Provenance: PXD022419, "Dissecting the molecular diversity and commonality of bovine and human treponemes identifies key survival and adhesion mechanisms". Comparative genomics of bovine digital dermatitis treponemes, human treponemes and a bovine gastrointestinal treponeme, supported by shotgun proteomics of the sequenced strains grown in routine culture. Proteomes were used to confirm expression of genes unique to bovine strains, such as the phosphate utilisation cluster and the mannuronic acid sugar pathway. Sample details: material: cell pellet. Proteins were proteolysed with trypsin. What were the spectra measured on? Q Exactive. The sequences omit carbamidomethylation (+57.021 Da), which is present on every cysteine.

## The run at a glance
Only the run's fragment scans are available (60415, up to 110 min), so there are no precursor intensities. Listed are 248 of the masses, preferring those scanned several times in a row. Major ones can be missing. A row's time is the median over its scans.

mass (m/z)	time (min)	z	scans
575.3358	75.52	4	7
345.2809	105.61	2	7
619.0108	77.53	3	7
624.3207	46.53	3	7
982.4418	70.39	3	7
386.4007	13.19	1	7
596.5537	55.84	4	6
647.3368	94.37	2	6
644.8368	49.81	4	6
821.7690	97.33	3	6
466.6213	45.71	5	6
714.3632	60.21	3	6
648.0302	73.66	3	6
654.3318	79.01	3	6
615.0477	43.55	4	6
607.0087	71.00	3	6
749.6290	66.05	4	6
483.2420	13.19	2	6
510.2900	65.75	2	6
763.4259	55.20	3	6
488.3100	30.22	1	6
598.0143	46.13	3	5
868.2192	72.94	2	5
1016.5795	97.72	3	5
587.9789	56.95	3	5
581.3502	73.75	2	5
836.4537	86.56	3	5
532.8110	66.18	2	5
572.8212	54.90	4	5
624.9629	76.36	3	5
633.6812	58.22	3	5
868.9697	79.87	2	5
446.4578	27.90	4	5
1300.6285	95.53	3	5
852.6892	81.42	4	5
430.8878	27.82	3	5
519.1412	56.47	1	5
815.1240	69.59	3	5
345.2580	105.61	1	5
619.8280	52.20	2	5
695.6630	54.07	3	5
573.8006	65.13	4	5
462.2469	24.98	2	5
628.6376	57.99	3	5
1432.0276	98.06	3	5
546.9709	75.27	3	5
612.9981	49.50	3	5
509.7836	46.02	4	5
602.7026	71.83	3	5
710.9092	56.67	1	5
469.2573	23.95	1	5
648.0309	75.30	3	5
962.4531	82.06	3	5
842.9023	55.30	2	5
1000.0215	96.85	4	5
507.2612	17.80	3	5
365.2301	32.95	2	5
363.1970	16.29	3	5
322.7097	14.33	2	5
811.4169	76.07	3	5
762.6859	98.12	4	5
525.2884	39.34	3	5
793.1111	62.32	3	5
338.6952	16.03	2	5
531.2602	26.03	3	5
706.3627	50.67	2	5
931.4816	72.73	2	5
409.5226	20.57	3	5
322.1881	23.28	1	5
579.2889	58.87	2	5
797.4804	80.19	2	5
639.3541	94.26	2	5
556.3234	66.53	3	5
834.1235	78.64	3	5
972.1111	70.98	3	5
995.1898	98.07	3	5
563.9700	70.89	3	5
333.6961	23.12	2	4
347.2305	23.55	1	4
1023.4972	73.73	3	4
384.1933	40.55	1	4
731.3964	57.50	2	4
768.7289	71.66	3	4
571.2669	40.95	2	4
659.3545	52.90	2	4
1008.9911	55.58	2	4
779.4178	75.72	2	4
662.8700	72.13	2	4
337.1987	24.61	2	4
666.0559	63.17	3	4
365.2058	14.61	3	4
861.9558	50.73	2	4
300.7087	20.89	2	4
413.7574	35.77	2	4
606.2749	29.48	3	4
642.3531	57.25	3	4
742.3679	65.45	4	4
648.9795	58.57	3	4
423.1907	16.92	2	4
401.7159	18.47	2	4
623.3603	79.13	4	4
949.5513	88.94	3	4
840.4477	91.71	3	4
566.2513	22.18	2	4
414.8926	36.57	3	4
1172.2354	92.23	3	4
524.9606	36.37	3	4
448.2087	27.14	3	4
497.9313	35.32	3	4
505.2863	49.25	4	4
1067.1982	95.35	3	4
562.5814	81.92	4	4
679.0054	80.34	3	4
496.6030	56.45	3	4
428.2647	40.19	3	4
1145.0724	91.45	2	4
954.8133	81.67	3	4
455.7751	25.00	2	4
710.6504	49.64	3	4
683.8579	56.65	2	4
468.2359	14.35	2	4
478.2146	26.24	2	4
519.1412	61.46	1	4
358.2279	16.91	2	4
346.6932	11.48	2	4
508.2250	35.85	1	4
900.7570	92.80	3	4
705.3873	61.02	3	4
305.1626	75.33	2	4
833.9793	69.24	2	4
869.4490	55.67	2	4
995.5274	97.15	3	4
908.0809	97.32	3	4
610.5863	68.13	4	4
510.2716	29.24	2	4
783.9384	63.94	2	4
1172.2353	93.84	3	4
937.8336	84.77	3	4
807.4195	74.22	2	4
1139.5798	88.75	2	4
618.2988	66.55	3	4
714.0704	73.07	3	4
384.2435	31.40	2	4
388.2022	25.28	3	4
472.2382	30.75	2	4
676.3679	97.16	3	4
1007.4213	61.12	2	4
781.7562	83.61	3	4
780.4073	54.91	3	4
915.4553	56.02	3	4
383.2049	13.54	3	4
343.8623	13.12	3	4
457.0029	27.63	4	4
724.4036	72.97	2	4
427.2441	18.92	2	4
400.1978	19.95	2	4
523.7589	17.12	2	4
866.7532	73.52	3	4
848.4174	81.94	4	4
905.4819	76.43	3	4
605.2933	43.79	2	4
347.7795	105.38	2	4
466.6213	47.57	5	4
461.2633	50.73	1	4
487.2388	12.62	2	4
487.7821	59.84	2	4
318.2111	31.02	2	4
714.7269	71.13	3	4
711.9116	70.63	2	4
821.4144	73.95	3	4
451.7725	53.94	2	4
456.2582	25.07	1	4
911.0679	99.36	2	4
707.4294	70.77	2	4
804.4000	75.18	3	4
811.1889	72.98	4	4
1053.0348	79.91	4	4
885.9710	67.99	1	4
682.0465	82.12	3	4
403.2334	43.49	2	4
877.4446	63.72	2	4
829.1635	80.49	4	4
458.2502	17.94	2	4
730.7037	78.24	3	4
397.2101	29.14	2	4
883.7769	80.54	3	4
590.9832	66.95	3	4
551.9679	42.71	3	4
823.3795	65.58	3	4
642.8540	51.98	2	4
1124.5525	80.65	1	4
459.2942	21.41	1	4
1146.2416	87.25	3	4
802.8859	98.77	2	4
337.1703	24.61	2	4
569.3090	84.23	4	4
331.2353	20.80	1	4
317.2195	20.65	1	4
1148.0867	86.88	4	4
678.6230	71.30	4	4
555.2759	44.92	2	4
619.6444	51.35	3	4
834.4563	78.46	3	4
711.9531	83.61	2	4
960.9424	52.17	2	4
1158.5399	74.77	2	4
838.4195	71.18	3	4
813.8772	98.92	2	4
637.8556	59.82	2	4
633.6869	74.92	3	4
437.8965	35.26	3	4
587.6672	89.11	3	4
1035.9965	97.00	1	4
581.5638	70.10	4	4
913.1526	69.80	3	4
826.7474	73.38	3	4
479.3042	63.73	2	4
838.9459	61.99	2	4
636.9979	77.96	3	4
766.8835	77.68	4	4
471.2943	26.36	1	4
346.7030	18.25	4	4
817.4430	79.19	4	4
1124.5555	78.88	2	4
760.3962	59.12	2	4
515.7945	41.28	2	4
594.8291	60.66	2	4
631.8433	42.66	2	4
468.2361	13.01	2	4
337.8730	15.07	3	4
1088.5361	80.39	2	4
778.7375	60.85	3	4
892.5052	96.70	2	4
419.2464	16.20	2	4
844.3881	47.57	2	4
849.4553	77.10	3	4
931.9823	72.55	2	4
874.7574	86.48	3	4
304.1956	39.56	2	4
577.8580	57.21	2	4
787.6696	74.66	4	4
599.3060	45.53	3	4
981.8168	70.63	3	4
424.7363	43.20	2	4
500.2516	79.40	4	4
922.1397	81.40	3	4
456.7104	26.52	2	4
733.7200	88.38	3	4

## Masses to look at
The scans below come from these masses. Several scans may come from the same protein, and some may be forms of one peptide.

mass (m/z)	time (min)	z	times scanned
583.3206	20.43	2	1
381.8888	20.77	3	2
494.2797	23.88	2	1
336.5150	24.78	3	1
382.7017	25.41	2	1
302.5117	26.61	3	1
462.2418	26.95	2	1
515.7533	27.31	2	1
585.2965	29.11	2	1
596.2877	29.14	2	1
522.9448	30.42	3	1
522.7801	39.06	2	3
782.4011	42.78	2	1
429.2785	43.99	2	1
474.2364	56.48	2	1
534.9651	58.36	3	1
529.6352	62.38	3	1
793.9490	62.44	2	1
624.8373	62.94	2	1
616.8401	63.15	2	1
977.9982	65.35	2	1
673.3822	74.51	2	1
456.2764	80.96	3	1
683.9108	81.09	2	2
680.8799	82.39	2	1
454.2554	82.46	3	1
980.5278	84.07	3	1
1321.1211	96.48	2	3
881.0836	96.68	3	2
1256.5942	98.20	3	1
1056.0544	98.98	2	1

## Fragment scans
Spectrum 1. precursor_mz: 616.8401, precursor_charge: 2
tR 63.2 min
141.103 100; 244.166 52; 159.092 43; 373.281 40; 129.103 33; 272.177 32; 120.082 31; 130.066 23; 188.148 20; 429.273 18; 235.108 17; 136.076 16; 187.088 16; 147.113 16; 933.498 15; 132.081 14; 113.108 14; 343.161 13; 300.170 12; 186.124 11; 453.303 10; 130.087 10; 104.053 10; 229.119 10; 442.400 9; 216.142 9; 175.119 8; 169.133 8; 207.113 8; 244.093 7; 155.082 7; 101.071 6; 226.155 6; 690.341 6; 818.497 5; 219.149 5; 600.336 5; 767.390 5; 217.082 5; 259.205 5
Peak identities:
120.082 → immonium F
129.103 → y1-H2O
130.087 → y1-NH3
147.113 → y1
159.092 → immonium W
226.155 → y2-H2O
244.166 → y2
272.177 → a2
300.170 → b2
343.161 → int VEN
600.336 → y5
933.498 → y8
Call: IWSFVENLPK [90%]

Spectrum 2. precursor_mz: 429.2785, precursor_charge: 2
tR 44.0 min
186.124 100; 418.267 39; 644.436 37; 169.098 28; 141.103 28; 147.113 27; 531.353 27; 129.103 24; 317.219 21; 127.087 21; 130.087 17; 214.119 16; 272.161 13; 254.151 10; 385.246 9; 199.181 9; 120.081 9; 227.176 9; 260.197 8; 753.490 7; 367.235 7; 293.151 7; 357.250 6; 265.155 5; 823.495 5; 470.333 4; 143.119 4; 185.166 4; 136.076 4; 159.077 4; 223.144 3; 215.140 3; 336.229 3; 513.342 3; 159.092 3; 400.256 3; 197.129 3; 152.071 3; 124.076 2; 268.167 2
Peak identities:
129.103 → y1-H2O
130.087 → y1-NH3
147.113 → y1
159.077 → int TG
186.124 → a2
197.129 → int LT-H2O
199.181 → int LL-CO
214.119 → b2
215.140 → int LT
227.176 → int LL
254.151 → int LTG-H2O
260.197 → y2
272.161 → int LTG
317.219 → y3
385.246 → int LLTG
400.256 → y4-H2O
418.267 → y4
513.342 → y5-H2O
531.353 → y5
644.436 → y6
Call: NVLLTGLK [99%]

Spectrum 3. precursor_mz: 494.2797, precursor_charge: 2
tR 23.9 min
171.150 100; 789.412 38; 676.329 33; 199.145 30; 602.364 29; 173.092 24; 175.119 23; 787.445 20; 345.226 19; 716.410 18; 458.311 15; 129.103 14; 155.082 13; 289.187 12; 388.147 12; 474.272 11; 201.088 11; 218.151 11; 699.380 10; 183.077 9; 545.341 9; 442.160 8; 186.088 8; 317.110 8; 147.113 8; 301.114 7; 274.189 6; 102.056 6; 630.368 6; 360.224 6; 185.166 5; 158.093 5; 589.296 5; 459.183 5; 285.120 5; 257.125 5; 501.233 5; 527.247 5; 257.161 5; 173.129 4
Peak identities:
129.103 → y1-H2O
147.113 → y1
158.093 → int NA-CO
171.150 → a2
186.088 → int NA
199.145 → b2
218.151 → y2
257.125 → int NAA
289.187 → y3
301.114 → int DNA
317.110 → int SDN
360.224 → y4
388.147 → int SDNA
474.272 → y5
589.296 → y6
676.329 → y7
789.412 → y8
Call: VVLSDNAAAK [99%]
Likely also present: EAANGSLAVR [z=2] - y1 175.119, b2 201.088, y2 274.189, y3 345.226, y4 458.311, y5 545.341, y6 602.364, y7 716.410, y8 787.445

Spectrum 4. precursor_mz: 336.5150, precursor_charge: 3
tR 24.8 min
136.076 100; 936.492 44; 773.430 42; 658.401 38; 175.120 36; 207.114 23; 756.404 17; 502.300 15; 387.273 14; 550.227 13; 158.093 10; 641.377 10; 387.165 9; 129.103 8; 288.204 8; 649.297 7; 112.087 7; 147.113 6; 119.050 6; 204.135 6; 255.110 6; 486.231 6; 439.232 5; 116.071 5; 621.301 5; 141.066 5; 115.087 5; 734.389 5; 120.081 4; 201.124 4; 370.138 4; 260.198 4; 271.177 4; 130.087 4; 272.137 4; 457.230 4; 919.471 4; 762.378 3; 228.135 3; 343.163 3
Peak identities:
112.087 → immonium R-NH3
136.076 → immonium Y
158.093 → y1-NH3
175.120 → y1
207.114 → a2
271.177 → y2-NH3
272.137 → int DR
288.204 → y2
387.165 → int DRD
387.273 → y3
486.231 → int DRDV
502.300 → y4
550.227 → int YDRD
641.377 → y5-NH3
658.401 → y5
756.404 → y6-NH3
773.430 → y6
919.471 → y7-NH3
936.492 → y7
Call: AYDRDVLR [99%]

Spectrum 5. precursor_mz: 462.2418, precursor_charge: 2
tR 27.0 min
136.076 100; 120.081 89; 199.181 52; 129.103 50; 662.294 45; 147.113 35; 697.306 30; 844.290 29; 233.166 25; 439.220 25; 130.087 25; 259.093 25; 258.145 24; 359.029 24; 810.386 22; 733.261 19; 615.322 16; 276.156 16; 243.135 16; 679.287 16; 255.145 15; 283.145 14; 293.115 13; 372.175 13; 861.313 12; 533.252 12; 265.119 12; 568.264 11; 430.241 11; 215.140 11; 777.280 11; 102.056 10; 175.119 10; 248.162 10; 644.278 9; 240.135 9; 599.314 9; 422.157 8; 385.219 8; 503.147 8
Peak identities:
102.056 → immonium E
129.103 → y1-H2O
130.087 → y1-NH3
136.076 → immonium Y
147.113 → y1
199.181 → a2
258.145 → y2-H2O
276.156 → y2
372.175 → int IEE
422.157 → int EEY
439.220 → y3
568.264 → y4
679.287 → y5-H2O
697.306 → y5
810.386 → y6
Call: IIEEYEK [99%]

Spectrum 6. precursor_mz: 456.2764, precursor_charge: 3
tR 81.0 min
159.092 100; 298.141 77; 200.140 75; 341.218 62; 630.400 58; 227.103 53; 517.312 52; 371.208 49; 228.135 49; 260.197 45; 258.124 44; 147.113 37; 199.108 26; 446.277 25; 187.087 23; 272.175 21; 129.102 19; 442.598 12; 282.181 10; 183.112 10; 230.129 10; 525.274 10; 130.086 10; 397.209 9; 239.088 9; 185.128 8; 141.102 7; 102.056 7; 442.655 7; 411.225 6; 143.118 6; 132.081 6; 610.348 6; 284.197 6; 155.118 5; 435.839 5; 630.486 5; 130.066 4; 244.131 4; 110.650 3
Peak identities:
102.056 → immonium E
129.102 → y1-H2O
130.086 → y1-NH3
147.113 → y1
159.092 → immonium W
185.128 → int LA
199.108 → int PE-CO
200.140 → a2
227.103 → int PE
228.135 → b2
230.129 → int AW-CO
258.124 → int AW
260.197 → y2
284.197 → int AVL
298.141 → int PEA
341.218 → b3
371.208 → int LAW
397.209 → int PEAV
411.225 → int IPEA
446.277 → y3
517.312 → y4
630.400 → y5
Call: NLIPEAVLAWIK [99%]

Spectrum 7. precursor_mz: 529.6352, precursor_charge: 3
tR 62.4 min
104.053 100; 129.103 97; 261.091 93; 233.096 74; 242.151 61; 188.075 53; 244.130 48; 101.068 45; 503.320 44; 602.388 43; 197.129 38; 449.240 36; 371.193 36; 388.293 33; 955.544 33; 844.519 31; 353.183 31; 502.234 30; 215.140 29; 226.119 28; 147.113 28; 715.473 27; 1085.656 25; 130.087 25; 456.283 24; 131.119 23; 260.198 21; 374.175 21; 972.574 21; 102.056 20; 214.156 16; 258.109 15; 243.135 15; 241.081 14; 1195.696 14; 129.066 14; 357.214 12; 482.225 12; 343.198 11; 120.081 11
Peak identities:
102.056 → immonium E
104.053 → immonium M
129.103 → y1-H2O
130.087 → y1-NH3
147.113 → y1
214.156 → int IQ-CO
215.140 → int EI-CO
233.096 → a2
242.151 → int IQ
243.135 → int EI
244.130 → int DK
258.109 → int QE
260.198 → y2
261.091 → b2
343.198 → int VDK
353.183 → int EIQ-H2O
357.214 → int DKI
371.193 → int EIQ
374.175 → b3
388.293 → y3
456.283 → int LVDK
502.234 → b4
503.320 → y4
602.388 → y5
715.473 → y6
844.519 → y7
955.544 → y8-NH3
972.574 → y8
1085.656 → y9
1195.696 → y10-H2O
Call: MEIQLQELVDKIK [99%]

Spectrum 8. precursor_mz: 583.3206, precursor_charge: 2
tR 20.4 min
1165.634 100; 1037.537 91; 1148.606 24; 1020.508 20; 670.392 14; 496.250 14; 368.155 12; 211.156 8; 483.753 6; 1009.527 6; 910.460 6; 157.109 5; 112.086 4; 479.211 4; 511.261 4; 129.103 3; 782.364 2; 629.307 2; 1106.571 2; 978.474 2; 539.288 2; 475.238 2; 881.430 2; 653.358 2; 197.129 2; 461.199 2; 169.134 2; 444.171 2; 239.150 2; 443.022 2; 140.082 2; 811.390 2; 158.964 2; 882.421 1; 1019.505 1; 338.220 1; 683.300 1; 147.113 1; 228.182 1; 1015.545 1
Peak identities: nothing assigned
Call: unknown

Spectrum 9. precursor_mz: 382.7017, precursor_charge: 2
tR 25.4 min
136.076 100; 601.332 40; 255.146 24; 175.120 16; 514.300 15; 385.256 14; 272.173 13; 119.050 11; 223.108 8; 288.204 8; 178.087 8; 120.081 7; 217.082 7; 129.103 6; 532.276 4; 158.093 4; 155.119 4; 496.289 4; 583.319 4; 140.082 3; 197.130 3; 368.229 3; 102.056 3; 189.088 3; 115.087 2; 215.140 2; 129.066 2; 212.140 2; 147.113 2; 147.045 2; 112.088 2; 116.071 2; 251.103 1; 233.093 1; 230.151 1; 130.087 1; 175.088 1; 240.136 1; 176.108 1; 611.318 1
Peak identities:
129.103 → y1-H2O
130.087 → y1-NH3
136.076 → immonium Y
147.113 → y1
223.108 → a2
233.093 → b2-H2O
251.103 → b2
514.300 → y5
583.319 → y6-H2O
601.332 → y6
Call: YSVGNPK [35%]

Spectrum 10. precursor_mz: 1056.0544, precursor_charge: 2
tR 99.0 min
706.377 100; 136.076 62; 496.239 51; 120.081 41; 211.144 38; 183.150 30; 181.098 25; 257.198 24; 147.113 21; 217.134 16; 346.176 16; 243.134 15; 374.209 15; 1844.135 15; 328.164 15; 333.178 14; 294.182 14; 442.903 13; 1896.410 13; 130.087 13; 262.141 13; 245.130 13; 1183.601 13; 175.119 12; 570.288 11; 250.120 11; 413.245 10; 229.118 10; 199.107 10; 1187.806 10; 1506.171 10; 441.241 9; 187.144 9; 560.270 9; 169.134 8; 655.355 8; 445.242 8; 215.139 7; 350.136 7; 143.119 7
Peak identities:
120.081 → immonium F
130.087 → y1-NH3
136.076 → immonium Y
147.113 → y1
181.098 → int PT-H2O
183.150 → int PL-CO
187.144 → int TL-CO
199.107 → int PT
211.144 → int PL
215.139 → int TL
217.134 → a2
229.118 → int VE
243.134 → int LE
245.130 → b2
262.141 → y2
328.164 → b3-H2O
333.178 → y3
346.176 → b3
350.136 → int YAD
374.209 → int LYP
496.239 → y4
560.270 → int PLYAD
570.288 → b5-H2O
706.377 → y6
Call: FPTLEELVEALYPLYADK [90%]

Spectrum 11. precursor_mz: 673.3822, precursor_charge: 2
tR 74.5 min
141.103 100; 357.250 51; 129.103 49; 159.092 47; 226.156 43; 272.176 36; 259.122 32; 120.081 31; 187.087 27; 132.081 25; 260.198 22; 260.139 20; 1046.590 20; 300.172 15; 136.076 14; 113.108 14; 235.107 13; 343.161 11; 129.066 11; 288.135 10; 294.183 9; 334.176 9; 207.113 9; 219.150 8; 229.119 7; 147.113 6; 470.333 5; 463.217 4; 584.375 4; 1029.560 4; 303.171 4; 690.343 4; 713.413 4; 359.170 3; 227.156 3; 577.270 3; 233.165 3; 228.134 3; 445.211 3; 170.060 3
Compared with scan 1, the neutral mass is about 113.08 Da heavier. The peaks in common include scan 1's b2. Shifted by that mass: scan 1's y1 to 260.198 (y2 here), y2 to 357.250 (y3 here), y5 to 713.413 (y6 here), y8 to 1046.590 (y9 here).
Peak identities:
120.081 → immonium F
159.092 → immonium W
260.198 → y2
272.176 → a2
300.172 → b2
334.176 → int SFV
343.161 → int VEN
357.250 → y3
463.217 → int SFVE
470.333 → y4
584.375 → y5
713.413 → y6
1029.560 → y9-NH3
1046.590 → y9
Call: IWSFVENLPKL [98%]

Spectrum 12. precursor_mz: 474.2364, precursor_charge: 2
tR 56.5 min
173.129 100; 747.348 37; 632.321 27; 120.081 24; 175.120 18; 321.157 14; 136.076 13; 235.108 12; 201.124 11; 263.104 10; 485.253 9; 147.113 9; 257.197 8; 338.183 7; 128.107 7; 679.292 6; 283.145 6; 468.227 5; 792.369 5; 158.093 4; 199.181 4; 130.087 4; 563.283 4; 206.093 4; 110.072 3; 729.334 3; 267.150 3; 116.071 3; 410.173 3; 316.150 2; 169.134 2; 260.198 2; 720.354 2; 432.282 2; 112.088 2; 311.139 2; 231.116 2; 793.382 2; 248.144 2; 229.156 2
Peak identities:
112.088 → immonium R-NH3
120.081 → immonium F
136.076 → immonium Y
158.093 → y1-NH3
173.129 → a2
175.120 → y1
201.124 → b2
235.108 → int DF-CO
263.104 → int DF
283.145 → int FY-CO
311.139 → int FY
316.150 → b3
321.157 → y2-NH3
338.183 → y2
410.173 → int DFF
468.227 → y3-NH3
485.253 → y3
632.321 → y4
729.334 → y5-H2O
747.348 → y5
Call: SLDFFYR [99%]

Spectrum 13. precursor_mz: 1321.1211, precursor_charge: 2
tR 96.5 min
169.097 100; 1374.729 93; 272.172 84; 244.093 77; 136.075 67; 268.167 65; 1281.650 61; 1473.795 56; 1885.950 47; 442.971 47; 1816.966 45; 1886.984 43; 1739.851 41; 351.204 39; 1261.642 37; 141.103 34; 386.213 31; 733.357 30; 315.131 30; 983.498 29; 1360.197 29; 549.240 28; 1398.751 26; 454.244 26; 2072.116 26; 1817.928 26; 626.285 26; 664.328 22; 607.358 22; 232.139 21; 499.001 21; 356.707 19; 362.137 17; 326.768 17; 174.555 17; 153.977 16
Peak identities:
136.075 → immonium Y
244.093 → b3
272.172 → y2
315.131 → b4
386.213 → y3
983.498 → y8
1281.650 → y11
1885.950 → y17
Call: DGAAYYDFSAEAVANLFSSYINPR [90%]

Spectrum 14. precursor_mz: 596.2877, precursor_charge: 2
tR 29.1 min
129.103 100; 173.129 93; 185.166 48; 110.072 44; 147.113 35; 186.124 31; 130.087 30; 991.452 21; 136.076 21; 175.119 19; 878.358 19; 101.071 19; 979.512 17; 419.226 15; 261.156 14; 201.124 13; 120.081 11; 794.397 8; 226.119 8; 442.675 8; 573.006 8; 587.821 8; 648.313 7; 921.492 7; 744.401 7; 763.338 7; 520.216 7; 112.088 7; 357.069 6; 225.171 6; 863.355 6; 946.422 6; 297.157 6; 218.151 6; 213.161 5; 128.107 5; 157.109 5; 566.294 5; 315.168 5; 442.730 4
Peak identities:
110.072 → immonium H
129.103 → y1-H2O
130.087 → y1-NH3
147.113 → y1
173.129 → a2
201.124 → b2
218.151 → y2
648.313 → y6
763.338 → y7
878.358 → y8
991.452 → y9
Call: SIIDDAHAEAK with a sodium ion in place of a proton (+21.982 Da); the site is not settled [90%]

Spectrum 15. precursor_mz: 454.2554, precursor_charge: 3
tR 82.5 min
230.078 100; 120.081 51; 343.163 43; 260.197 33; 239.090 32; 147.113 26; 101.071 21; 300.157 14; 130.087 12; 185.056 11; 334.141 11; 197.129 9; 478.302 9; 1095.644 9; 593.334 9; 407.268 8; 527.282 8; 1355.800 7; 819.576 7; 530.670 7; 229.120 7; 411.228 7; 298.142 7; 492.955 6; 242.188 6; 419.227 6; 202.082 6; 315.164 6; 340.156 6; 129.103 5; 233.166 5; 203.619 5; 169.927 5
Peak identities:
101.071 → immonium Q
120.081 → immonium F
129.103 → y1-H2O
130.087 → y1-NH3
147.113 → y1
202.082 → a2
229.120 → int LD
230.078 → b2
242.188 → y2-H2O
260.197 → y2
300.157 → int LDA
315.164 → a3
334.141 → int DAF
343.163 → b3
407.268 → y3
478.302 → y4
527.282 → b5
593.334 → y5
Call: DNLLAQLDAFIK [99%]

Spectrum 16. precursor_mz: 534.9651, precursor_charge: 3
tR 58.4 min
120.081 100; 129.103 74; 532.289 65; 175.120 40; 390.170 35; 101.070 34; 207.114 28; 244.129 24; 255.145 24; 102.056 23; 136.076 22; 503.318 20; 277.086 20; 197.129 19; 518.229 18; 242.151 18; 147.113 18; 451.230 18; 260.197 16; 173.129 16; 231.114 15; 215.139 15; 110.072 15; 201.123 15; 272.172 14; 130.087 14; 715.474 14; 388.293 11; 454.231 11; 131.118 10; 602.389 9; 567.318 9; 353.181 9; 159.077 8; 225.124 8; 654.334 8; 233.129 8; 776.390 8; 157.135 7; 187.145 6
Relative to scan 7, this peptide measures about 15.99 Da heavier. The peaks in common include that scan's y1, y2, y3, y4, y5 and y6. Shifted by that mass: that scan's b2 to 277.086, b3 to 390.170, b4 to 518.229.
Peak identities:
101.070 → immonium Q
102.056 → immonium E
129.103 → y1-H2O
130.087 → y1-NH3
147.113 → y1
260.197 → y2
277.086 → b2
388.293 → y3
390.170 → b3
454.231 → b4-CH4SO
503.318 → y4
518.229 → b4
567.318 → b5-CH4SO
602.389 → y5
715.474 → y6
Call: M(+15.99)EIQLQELVDKIK [99%]

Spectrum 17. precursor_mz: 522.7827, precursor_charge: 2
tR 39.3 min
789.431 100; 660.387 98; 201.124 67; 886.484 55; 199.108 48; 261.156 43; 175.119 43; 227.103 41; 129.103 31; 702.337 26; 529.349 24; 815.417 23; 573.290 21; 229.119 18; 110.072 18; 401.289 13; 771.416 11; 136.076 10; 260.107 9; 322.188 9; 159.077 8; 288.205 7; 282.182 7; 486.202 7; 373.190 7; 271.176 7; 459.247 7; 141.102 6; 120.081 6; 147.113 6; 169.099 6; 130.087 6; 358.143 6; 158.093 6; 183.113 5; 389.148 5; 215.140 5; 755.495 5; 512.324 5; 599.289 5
Peak identities:
141.102 → int AP-CO
158.093 → y1-NH3
159.077 → b2
169.099 → int AP
175.119 → y1
199.108 → int PE-CO
227.103 → int PE
260.107 → int MQ
271.176 → y2-NH3
288.205 → y2
322.188 → y5-NH3^2
358.143 → int PEM
373.190 → int MQI
389.148 → int EMQ
401.289 → y3
486.202 → int PEMQ
512.324 → y4-NH3
529.349 → y4
599.289 → int PEMQI
660.387 → y5
771.416 → y6-H2O
789.431 → y6
886.484 → y7
Call: SAPEMQIIR [99%]
Likely also present: DLLENHFR [z=2] - b2 229.119, y3 459.247, y4 573.290, y5 702.337, y6 815.417

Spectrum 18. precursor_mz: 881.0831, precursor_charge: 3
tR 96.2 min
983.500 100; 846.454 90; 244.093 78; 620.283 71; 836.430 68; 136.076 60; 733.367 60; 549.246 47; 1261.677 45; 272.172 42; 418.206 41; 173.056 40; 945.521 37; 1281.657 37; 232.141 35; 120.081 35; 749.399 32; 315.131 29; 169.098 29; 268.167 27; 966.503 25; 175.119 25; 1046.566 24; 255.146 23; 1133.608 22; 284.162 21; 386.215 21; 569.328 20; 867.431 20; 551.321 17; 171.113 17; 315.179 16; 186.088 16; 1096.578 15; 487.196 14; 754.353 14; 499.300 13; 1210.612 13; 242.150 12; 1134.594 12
Same neutral mass as scan 13, at another charge and at about the same time. Recurring here: that scan's b3, b4, y2, y3, y8 and y11.
Peak identities:
120.081 → immonium F
136.076 → immonium Y
171.113 → int AV
173.056 → b2
175.119 → y1
186.088 → int AN
242.150 → int AVA
244.093 → b3
255.146 → y2-NH3
272.172 → y2
315.131 → b4
386.215 → y3
499.300 → y4
749.399 → y6
836.430 → y7
983.500 → y8
1096.578 → y9
1210.612 → y10
1281.657 → y11
Call: DGAAYYDFSAEAVANLFSSYINPR [99%]
Likely also present: TSLPAVWAGGDIVLGASTVILAMGEGR [z=3] - y2 232.141, y4 418.206, y5 549.246, b6 569.328, y6 620.283, y7 733.367, y8 846.454, y9 945.521, y10 1046.566, y11 1133.608

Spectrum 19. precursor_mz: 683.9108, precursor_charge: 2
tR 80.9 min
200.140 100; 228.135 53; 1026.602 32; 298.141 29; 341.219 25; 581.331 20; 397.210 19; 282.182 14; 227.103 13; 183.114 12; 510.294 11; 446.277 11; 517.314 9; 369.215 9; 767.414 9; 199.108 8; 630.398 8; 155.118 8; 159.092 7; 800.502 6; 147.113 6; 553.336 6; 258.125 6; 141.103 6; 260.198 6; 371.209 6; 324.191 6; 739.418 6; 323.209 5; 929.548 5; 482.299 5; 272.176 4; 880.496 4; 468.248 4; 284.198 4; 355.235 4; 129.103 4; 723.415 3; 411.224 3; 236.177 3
The same neutral mass as scan 6, in a different charge state and at about the same time. Shared peaks include that scan's b2, b3, y1, y2, y3, y4 and y5.
Peak identities:
129.103 → y1-H2O
147.113 → y1
159.092 → immonium W
199.108 → int PE-CO
200.140 → a2
227.103 → int PE
228.135 → b2
258.125 → int AW
260.198 → y2
284.198 → int AVL
298.141 → int PEA
323.209 → b3-H2O
324.191 → b3-NH3
341.219 → b3
355.235 → int AVLA
371.209 → int LAW
397.210 → int PEAV
411.224 → int IPEA
446.277 → y3
510.294 → int PEAVL
517.314 → y4
581.331 → int PEAVLA
630.398 → y5
800.502 → y7
929.548 → y8
1026.602 → y9
Call: NLIPEAVLAWIK [99%]

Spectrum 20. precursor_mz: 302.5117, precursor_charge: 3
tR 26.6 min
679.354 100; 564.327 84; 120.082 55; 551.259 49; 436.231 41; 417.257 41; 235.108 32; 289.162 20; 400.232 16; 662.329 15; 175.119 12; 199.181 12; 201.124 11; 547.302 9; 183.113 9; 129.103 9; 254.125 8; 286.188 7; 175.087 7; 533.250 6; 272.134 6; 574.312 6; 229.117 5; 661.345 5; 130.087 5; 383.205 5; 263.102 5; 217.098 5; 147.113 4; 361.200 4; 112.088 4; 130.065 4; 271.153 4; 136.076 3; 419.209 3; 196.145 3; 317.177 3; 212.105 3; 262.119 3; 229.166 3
Peak identities:
112.088 → immonium R-NH3
120.082 → immonium F
175.119 → y1
271.153 → y2-H2O
272.134 → y2-NH3
289.162 → y2
400.232 → y3-NH3
417.257 → y3
547.302 → y4-NH3
564.327 → y4
Call: IVEFKNR [95%]

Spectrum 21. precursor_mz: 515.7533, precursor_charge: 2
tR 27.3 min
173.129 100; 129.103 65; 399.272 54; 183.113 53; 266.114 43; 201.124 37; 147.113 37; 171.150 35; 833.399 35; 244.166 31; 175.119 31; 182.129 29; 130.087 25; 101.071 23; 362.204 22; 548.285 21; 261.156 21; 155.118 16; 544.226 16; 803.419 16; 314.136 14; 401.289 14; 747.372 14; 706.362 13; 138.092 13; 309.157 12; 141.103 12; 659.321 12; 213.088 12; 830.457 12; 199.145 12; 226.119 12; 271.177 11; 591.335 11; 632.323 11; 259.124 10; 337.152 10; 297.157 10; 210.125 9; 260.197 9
Peak identities:
101.071 → immonium Q
129.103 → y1-H2O
130.087 → y1-NH3
147.113 → y1
226.119 → int GPA
261.156 → y2
266.114 → b3-H2O
297.157 → int PAQ
337.152 → b4-H2O
362.204 → y3
548.285 → y4
659.321 → y5-NH3
747.372 → y6
Call: EGPAQWTNK [99%]

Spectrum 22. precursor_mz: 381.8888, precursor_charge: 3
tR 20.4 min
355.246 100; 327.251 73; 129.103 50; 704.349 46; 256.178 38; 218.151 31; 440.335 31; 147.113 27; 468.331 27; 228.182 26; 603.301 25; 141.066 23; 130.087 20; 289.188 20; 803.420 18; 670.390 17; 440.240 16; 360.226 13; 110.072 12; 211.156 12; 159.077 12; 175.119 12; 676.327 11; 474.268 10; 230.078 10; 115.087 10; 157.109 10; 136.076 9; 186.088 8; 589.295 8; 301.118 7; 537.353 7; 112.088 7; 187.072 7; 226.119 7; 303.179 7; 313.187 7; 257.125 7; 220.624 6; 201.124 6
Relative to scan 3, the neutral mass is about 156.10 Da heavier. Shared peaks include that scan's y1, y2, y3, y4, y5, y6 and y7. Moved by the same mass: that scan's b2 to 355.246 (b3 here).
Peak identities:
112.088 → immonium R-NH3
129.103 → y1-H2O
130.087 → y1-NH3
147.113 → y1
186.088 → int NA
201.124 → y2-NH3
218.151 → y2
228.182 → a2
230.078 → int DN
256.178 → b2
257.125 → int NAA
289.188 → y3
327.251 → a3
355.246 → b3
360.226 → y4
440.335 → a4
468.331 → b4
474.268 → y5
537.353 → b5-H2O
589.295 → y6
670.390 → b6
676.327 → y7
Call: RVVLSDNAAAK [99%]
Likely also present: ADGVVTYHQR [z=3] - y1 175.119, b2 187.072, y2 303.179, y3 440.240, y4 603.301, y5 704.349, y6 803.420

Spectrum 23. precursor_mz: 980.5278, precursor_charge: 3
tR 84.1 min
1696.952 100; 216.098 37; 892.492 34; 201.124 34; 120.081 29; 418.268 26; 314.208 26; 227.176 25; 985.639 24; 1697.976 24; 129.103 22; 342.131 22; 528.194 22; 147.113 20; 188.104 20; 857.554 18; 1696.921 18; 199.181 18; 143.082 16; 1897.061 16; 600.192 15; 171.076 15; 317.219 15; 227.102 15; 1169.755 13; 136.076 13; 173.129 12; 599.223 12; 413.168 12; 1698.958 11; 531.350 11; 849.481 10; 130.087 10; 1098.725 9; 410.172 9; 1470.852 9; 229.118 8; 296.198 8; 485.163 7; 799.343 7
Against scan 2, the neutral mass is about 2082.02 Da heavier. Shared peaks include that scan's y1, y3, y4 and y5.
Peak identities:
129.103 → y1-H2O
130.087 → y1-NH3
147.113 → y1
188.104 → a2
199.181 → int II-CO
201.124 → y4-NH3^2
216.098 → b2
227.102 → int PE
227.176 → int II
229.118 → int DL
314.208 → y6-NH3^2
317.219 → y3
342.131 → int PED
413.168 → int PEDA
418.268 → y4
485.163 → b5-NH3
528.194 → int PEDAD
531.350 → y5
600.192 → b6-NH3
857.554 → y8
892.492 → y17^2
985.639 → y9
1098.725 → y10
1169.755 → y11
1470.852 → y14
1696.952 → y16
1897.061 → y18
Call: NTGNDDLSIILSPEDADALKNVLLTGLK [90%]

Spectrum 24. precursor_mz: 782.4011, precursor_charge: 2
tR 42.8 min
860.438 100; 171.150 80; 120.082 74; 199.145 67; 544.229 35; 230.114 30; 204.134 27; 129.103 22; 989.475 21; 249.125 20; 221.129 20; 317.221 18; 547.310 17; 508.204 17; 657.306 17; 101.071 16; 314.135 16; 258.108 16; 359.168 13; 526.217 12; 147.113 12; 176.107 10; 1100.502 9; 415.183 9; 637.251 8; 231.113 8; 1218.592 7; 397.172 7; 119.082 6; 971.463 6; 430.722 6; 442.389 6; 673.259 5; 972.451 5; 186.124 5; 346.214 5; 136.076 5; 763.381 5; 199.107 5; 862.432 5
Peak identities:
101.071 → immonium Q
120.082 → immonium F
129.103 → y1-H2O
147.113 → y1
171.150 → a2
186.124 → y2-H2O
199.107 → int PT
199.145 → b2
204.134 → y2
221.129 → int FT-CO
230.114 → int TQ
231.113 → int FT-H2O
249.125 → int FT
258.108 → int QE
314.135 → int PTD
317.221 → y3
346.214 → b3
415.183 → int PTDT
430.722 → y8^2
544.229 → int PTDTE
547.310 → y5
657.306 → int PTDTEI
763.381 → y7
860.438 → y8
971.463 → y9-H2O
972.451 → y9-NH3
989.475 → y9
1100.502 → y10-NH3
1218.592 → y11
Call: VVFTQEPTDTEIGK [99%]

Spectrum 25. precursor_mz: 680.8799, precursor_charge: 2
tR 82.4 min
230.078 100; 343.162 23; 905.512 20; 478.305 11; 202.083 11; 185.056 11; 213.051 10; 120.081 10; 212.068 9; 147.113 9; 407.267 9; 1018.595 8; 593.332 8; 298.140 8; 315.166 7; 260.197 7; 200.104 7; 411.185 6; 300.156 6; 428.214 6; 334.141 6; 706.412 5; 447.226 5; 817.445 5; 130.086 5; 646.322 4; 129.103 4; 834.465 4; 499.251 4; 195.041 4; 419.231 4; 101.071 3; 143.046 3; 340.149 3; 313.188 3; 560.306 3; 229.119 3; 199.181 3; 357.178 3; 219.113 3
The same neutral mass as scan 15, at another charge and at about the same time. Recurring here: scan 15's b2, b3, y1, y2, y3, y4 and y5.
Peak identities:
101.071 → immonium Q
120.081 → immonium F
129.103 → y1-H2O
130.086 → y1-NH3
147.113 → y1
200.104 → int AQ
202.083 → a2
212.068 → b2-H2O
213.051 → b2-NH3
219.113 → int AF
229.119 → int LD
230.078 → b2
260.197 → y2
300.156 → int LDA
313.188 → int LAQ
315.166 → a3
334.141 → int DAF
343.162 → b3
357.178 → int QLD
407.267 → y3
428.214 → int AQLD
447.226 → int LDAF
478.305 → y4
593.332 → y5
706.412 → y6
817.445 → y7-NH3
905.512 → y8
1018.595 → y9
Call: DNLLAQLDAFIK [99%]

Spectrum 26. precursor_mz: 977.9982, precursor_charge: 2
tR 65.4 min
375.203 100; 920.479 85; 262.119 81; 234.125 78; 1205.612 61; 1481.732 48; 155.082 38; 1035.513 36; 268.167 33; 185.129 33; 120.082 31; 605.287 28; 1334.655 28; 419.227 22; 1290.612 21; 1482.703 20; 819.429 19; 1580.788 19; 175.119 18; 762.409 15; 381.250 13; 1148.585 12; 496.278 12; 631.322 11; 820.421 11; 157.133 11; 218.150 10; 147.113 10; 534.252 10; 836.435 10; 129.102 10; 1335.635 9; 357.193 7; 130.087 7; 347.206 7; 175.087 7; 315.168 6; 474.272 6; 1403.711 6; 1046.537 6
Peak identities:
120.082 → immonium F
175.119 → y1
234.125 → a2
262.119 → b2
347.206 → a3
357.193 → b3-H2O
375.203 → b3
474.272 → b4
762.409 → y7
920.479 → b8
1035.513 → b9
1148.585 → y11
1205.612 → y12
1334.655 → y13
1481.732 → y14
1580.788 → y15
Call: NFIVFEGIDGTGTTSQLR [99%]
Likely also present: LAVPGLLDENITIADSNAK [z=2] - y1 147.113, b2 185.129, y2 218.150, b4 381.250, y4 419.227, y5 534.252, y6 605.287, y12 1290.612

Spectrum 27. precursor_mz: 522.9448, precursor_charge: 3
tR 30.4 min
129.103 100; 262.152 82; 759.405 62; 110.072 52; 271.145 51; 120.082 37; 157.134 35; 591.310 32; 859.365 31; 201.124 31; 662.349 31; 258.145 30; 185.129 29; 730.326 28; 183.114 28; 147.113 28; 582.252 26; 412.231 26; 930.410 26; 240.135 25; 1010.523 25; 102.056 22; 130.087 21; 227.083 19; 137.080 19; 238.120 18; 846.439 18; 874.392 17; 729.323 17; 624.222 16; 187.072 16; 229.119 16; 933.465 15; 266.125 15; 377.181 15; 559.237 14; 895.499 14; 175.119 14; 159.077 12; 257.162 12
Peak identities:
102.056 → immonium E
110.072 → immonium H
129.103 → y1-H2O
130.087 → y1-NH3
147.113 → y1
201.124 → a2
229.119 → b2
257.162 → y2-H2O
258.145 → y2-NH3
412.231 → y3
895.499 → y7
1010.523 → y8
Call: IDAEKDIQEIHQK [90%]

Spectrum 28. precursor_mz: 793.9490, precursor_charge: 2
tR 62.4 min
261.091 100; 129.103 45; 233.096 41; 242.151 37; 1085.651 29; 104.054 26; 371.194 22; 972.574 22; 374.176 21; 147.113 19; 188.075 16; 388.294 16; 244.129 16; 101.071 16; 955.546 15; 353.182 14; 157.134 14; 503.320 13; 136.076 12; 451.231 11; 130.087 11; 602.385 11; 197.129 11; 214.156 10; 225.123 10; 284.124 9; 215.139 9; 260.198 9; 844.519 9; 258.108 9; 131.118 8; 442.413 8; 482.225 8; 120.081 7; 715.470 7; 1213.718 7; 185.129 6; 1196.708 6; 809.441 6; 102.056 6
The same neutral mass as scan 7, at another charge and at about the same time. The peaks in common include scan 7's y2, y3, y4, y5, y6, y7, y8 and y9.
Peak identities:
101.071 → immonium Q
102.056 → immonium E
104.054 → immonium M
129.103 → y1-H2O
130.087 → y1-NH3
147.113 → y1
214.156 → int IQ-CO
233.096 → a2
242.151 → int IQ
244.129 → int DK
258.108 → int QE
260.198 → y2
261.091 → b2
353.182 → int EIQ-H2O
371.194 → int EIQ
374.176 → b3
388.294 → y3
503.320 → y4
602.385 → y5
715.470 → y6
844.519 → y7
955.546 → y8-NH3
972.574 → y8
1085.651 → y9
1213.718 → y10
Call: MEIQLQELVDKIK [99%]

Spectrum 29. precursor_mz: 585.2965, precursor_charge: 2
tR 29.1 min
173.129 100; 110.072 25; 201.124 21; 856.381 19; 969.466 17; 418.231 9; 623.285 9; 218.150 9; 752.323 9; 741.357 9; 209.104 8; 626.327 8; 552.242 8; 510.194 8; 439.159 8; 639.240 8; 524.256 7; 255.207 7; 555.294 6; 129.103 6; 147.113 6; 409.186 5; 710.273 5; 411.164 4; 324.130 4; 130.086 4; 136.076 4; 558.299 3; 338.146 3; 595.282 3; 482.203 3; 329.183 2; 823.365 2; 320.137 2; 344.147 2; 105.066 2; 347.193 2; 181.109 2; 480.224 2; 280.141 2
Against scan 14, this peptide measures about 21.98 Da lighter. The peaks in common include that scan's b2, y1 and y2. Moved by the same mass: scan 14's y6 to 626.327, y7 to 741.357, y8 to 856.381, y9 to 969.466.
Peak identities:
110.072 → immonium H
129.103 → y1-H2O
130.086 → y1-NH3
147.113 → y1
173.129 → a2
181.109 → int AH-CO
201.124 → b2
209.104 → int AH
218.150 → y2
280.141 → int AHA
320.137 → int HAE-H2O
324.130 → int DAH
329.183 → y3-H2O
338.146 → int HAE
344.147 → int IDD
347.193 → y3
409.186 → int AHAE
418.231 → y4
439.159 → int DDAH
555.294 → y5
626.327 → y6
741.357 → y7
856.381 → y8
969.466 → y9
Call: SIIDDAHAEAK [99%]

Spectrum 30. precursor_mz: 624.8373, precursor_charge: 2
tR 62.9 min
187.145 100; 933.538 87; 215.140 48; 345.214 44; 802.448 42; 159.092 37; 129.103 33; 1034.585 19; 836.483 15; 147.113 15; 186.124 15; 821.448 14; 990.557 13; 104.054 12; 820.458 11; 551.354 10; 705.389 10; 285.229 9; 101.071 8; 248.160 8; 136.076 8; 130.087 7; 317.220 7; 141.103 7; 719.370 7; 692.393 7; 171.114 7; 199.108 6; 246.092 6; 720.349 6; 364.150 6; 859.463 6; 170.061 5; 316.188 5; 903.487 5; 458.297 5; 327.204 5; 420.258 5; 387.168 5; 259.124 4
Peak identities:
101.071 → a2
129.103 → y1-H2O
130.087 → y1-NH3
136.076 → immonium Y
147.113 → y1
159.092 → immonium W
248.160 → y2
327.204 → y3-H2O
345.214 → y3
364.150 → int EAY
387.168 → int WEA
458.297 → y4
692.393 → y6
821.448 → y7
Call: GALWEAYLPTK [99%]

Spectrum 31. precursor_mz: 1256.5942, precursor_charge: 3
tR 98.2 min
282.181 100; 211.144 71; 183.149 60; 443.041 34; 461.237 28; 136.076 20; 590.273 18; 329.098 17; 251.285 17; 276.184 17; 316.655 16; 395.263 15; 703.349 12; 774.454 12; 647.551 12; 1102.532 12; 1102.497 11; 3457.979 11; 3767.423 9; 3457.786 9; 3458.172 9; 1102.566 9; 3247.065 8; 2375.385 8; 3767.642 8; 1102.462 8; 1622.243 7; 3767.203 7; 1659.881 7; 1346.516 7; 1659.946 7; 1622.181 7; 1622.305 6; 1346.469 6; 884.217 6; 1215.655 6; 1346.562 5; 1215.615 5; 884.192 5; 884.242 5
Peak identities:
136.076 → immonium Y
461.237 → y4
590.273 → y5
703.349 → y6
1102.532 → y10
1215.615 → y11
Call: FCM(+15.99)DAGLDYVSCSSYSVPIALLSIAQAEIENAEK [60%]

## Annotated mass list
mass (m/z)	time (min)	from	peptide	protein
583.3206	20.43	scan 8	unknown	-
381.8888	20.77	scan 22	RVVLSDNAAAK	Pyruvate, phosphate dikinase (A0AAE6IU69)
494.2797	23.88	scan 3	VVLSDNAAAK	Pyruvate, phosphate dikinase (A0AAE6IU69)
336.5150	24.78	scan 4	AYDRDVLR	atpE
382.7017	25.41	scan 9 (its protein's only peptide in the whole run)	YSVGNPK (only a guess)	DNA 3'-5' helicase II (A0A1I3LW55), if the peptide is right (rests on one peptide)
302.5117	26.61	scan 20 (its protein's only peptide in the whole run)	IVEFKNR	Sel1 repeat family protein (S6A7S7) (rests on one peptide)
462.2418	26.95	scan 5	IIEEYEK	tmk
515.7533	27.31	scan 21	EGPAQWTNK	Mannosylglycerate hydrolase MGH1-like glycoside hydrolase domain-containing protein (A0A0B7GWX5)
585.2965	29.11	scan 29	SIIDDAHAEAK	atpE
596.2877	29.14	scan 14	SIIDDAHAEAK, carrying a sodium ion in place of a proton (+21.982 Da) at an undetermined site	atpE
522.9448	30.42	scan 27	IDAEKDIQEIHQK	tmk
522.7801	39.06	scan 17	SAPEMQIIR	tmk
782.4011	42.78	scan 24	VVFTQEPTDTEIGK	tmk
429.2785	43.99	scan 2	NVLLTGLK	atpE
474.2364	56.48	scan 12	SLDFFYR	Mannosylglycerate hydrolase MGH1-like glycoside hydrolase domain-containing protein (A0A0B7GWX5)
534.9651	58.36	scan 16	M(+15.99)EIQLQELVDKIK	atpE
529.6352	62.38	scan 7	MEIQLQELVDKIK	atpE
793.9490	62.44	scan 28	MEIQLQELVDKIK	atpE
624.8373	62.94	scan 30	GALWEAYLPTK	Mannosylglycerate hydrolase MGH1-like glycoside hydrolase domain-containing protein (A0A0B7GWX5)
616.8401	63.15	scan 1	IWSFVENLPK	tmk
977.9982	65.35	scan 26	NFIVFEGIDGTGTTSQLR	tmk
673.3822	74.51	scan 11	IWSFVENLPKL	tmk
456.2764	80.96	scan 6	NLIPEAVLAWIK	atpE
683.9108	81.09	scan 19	NLIPEAVLAWIK	atpE
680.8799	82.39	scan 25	DNLLAQLDAFIK	atpE
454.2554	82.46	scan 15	DNLLAQLDAFIK	atpE
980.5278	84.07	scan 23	NTGNDDLSIILSPEDADALKNVLLTGLK	atpE
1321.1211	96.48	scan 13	DGAAYYDFSAEAVANLFSSYINPR	atpE
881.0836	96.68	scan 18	DGAAYYDFSAEAVANLFSSYINPR	atpE
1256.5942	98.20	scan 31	FCM(+15.99)DAGLDYVSCSSYSVPIALLSIAQAEIENAEK (uncertain)	Pyruvate, phosphate dikinase (A0AAE6IU69), if the peptide is right
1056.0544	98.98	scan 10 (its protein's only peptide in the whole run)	FPTLEELVEALYPLYADK	Uncharacterized protein (A0A0B7GSJ6) (rests on one peptide)

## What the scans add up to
- Scans 1, 5, 11, 17, 24, 26 and 27: 7 peptides of Thymidylate kinase (tmk, A0A0B7GSY6, Treponema phagedenis). These scans cover residues 10-27, 42-55 and 175-214 of its 214 residues.
- Scans 2, 4, 6, 7, 13, 14, 15, 16, 18, 19, 23, 25, 28 and 29: 8 peptides of V-type ATP synthase subunit E (atpE, A0A0B7GQ60, Treponema phagedenis). These scans cover residues 1-13, 37-47, 81-92, 98-145 and 170-193 of its 205 residues.
- Scans 3 and 22: 2 peptides of Pyruvate, phosphate dikinase (FUT82_10535, A0AAE6IU69, Treponema phagedenis). These scans cover residues 889-899 of its 912 residues. Scan 31 may belong here too.
- Scans 12, 21 and 30: 3 peptides of Mannosylglycerate hydrolase MGH1-like glycoside hydrolase domain-containing protein (FUT82_09345, A0A0B7GWX5, Treponema phagedenis). These scans cover residues 79-85 and 350-369 of its 476 residues.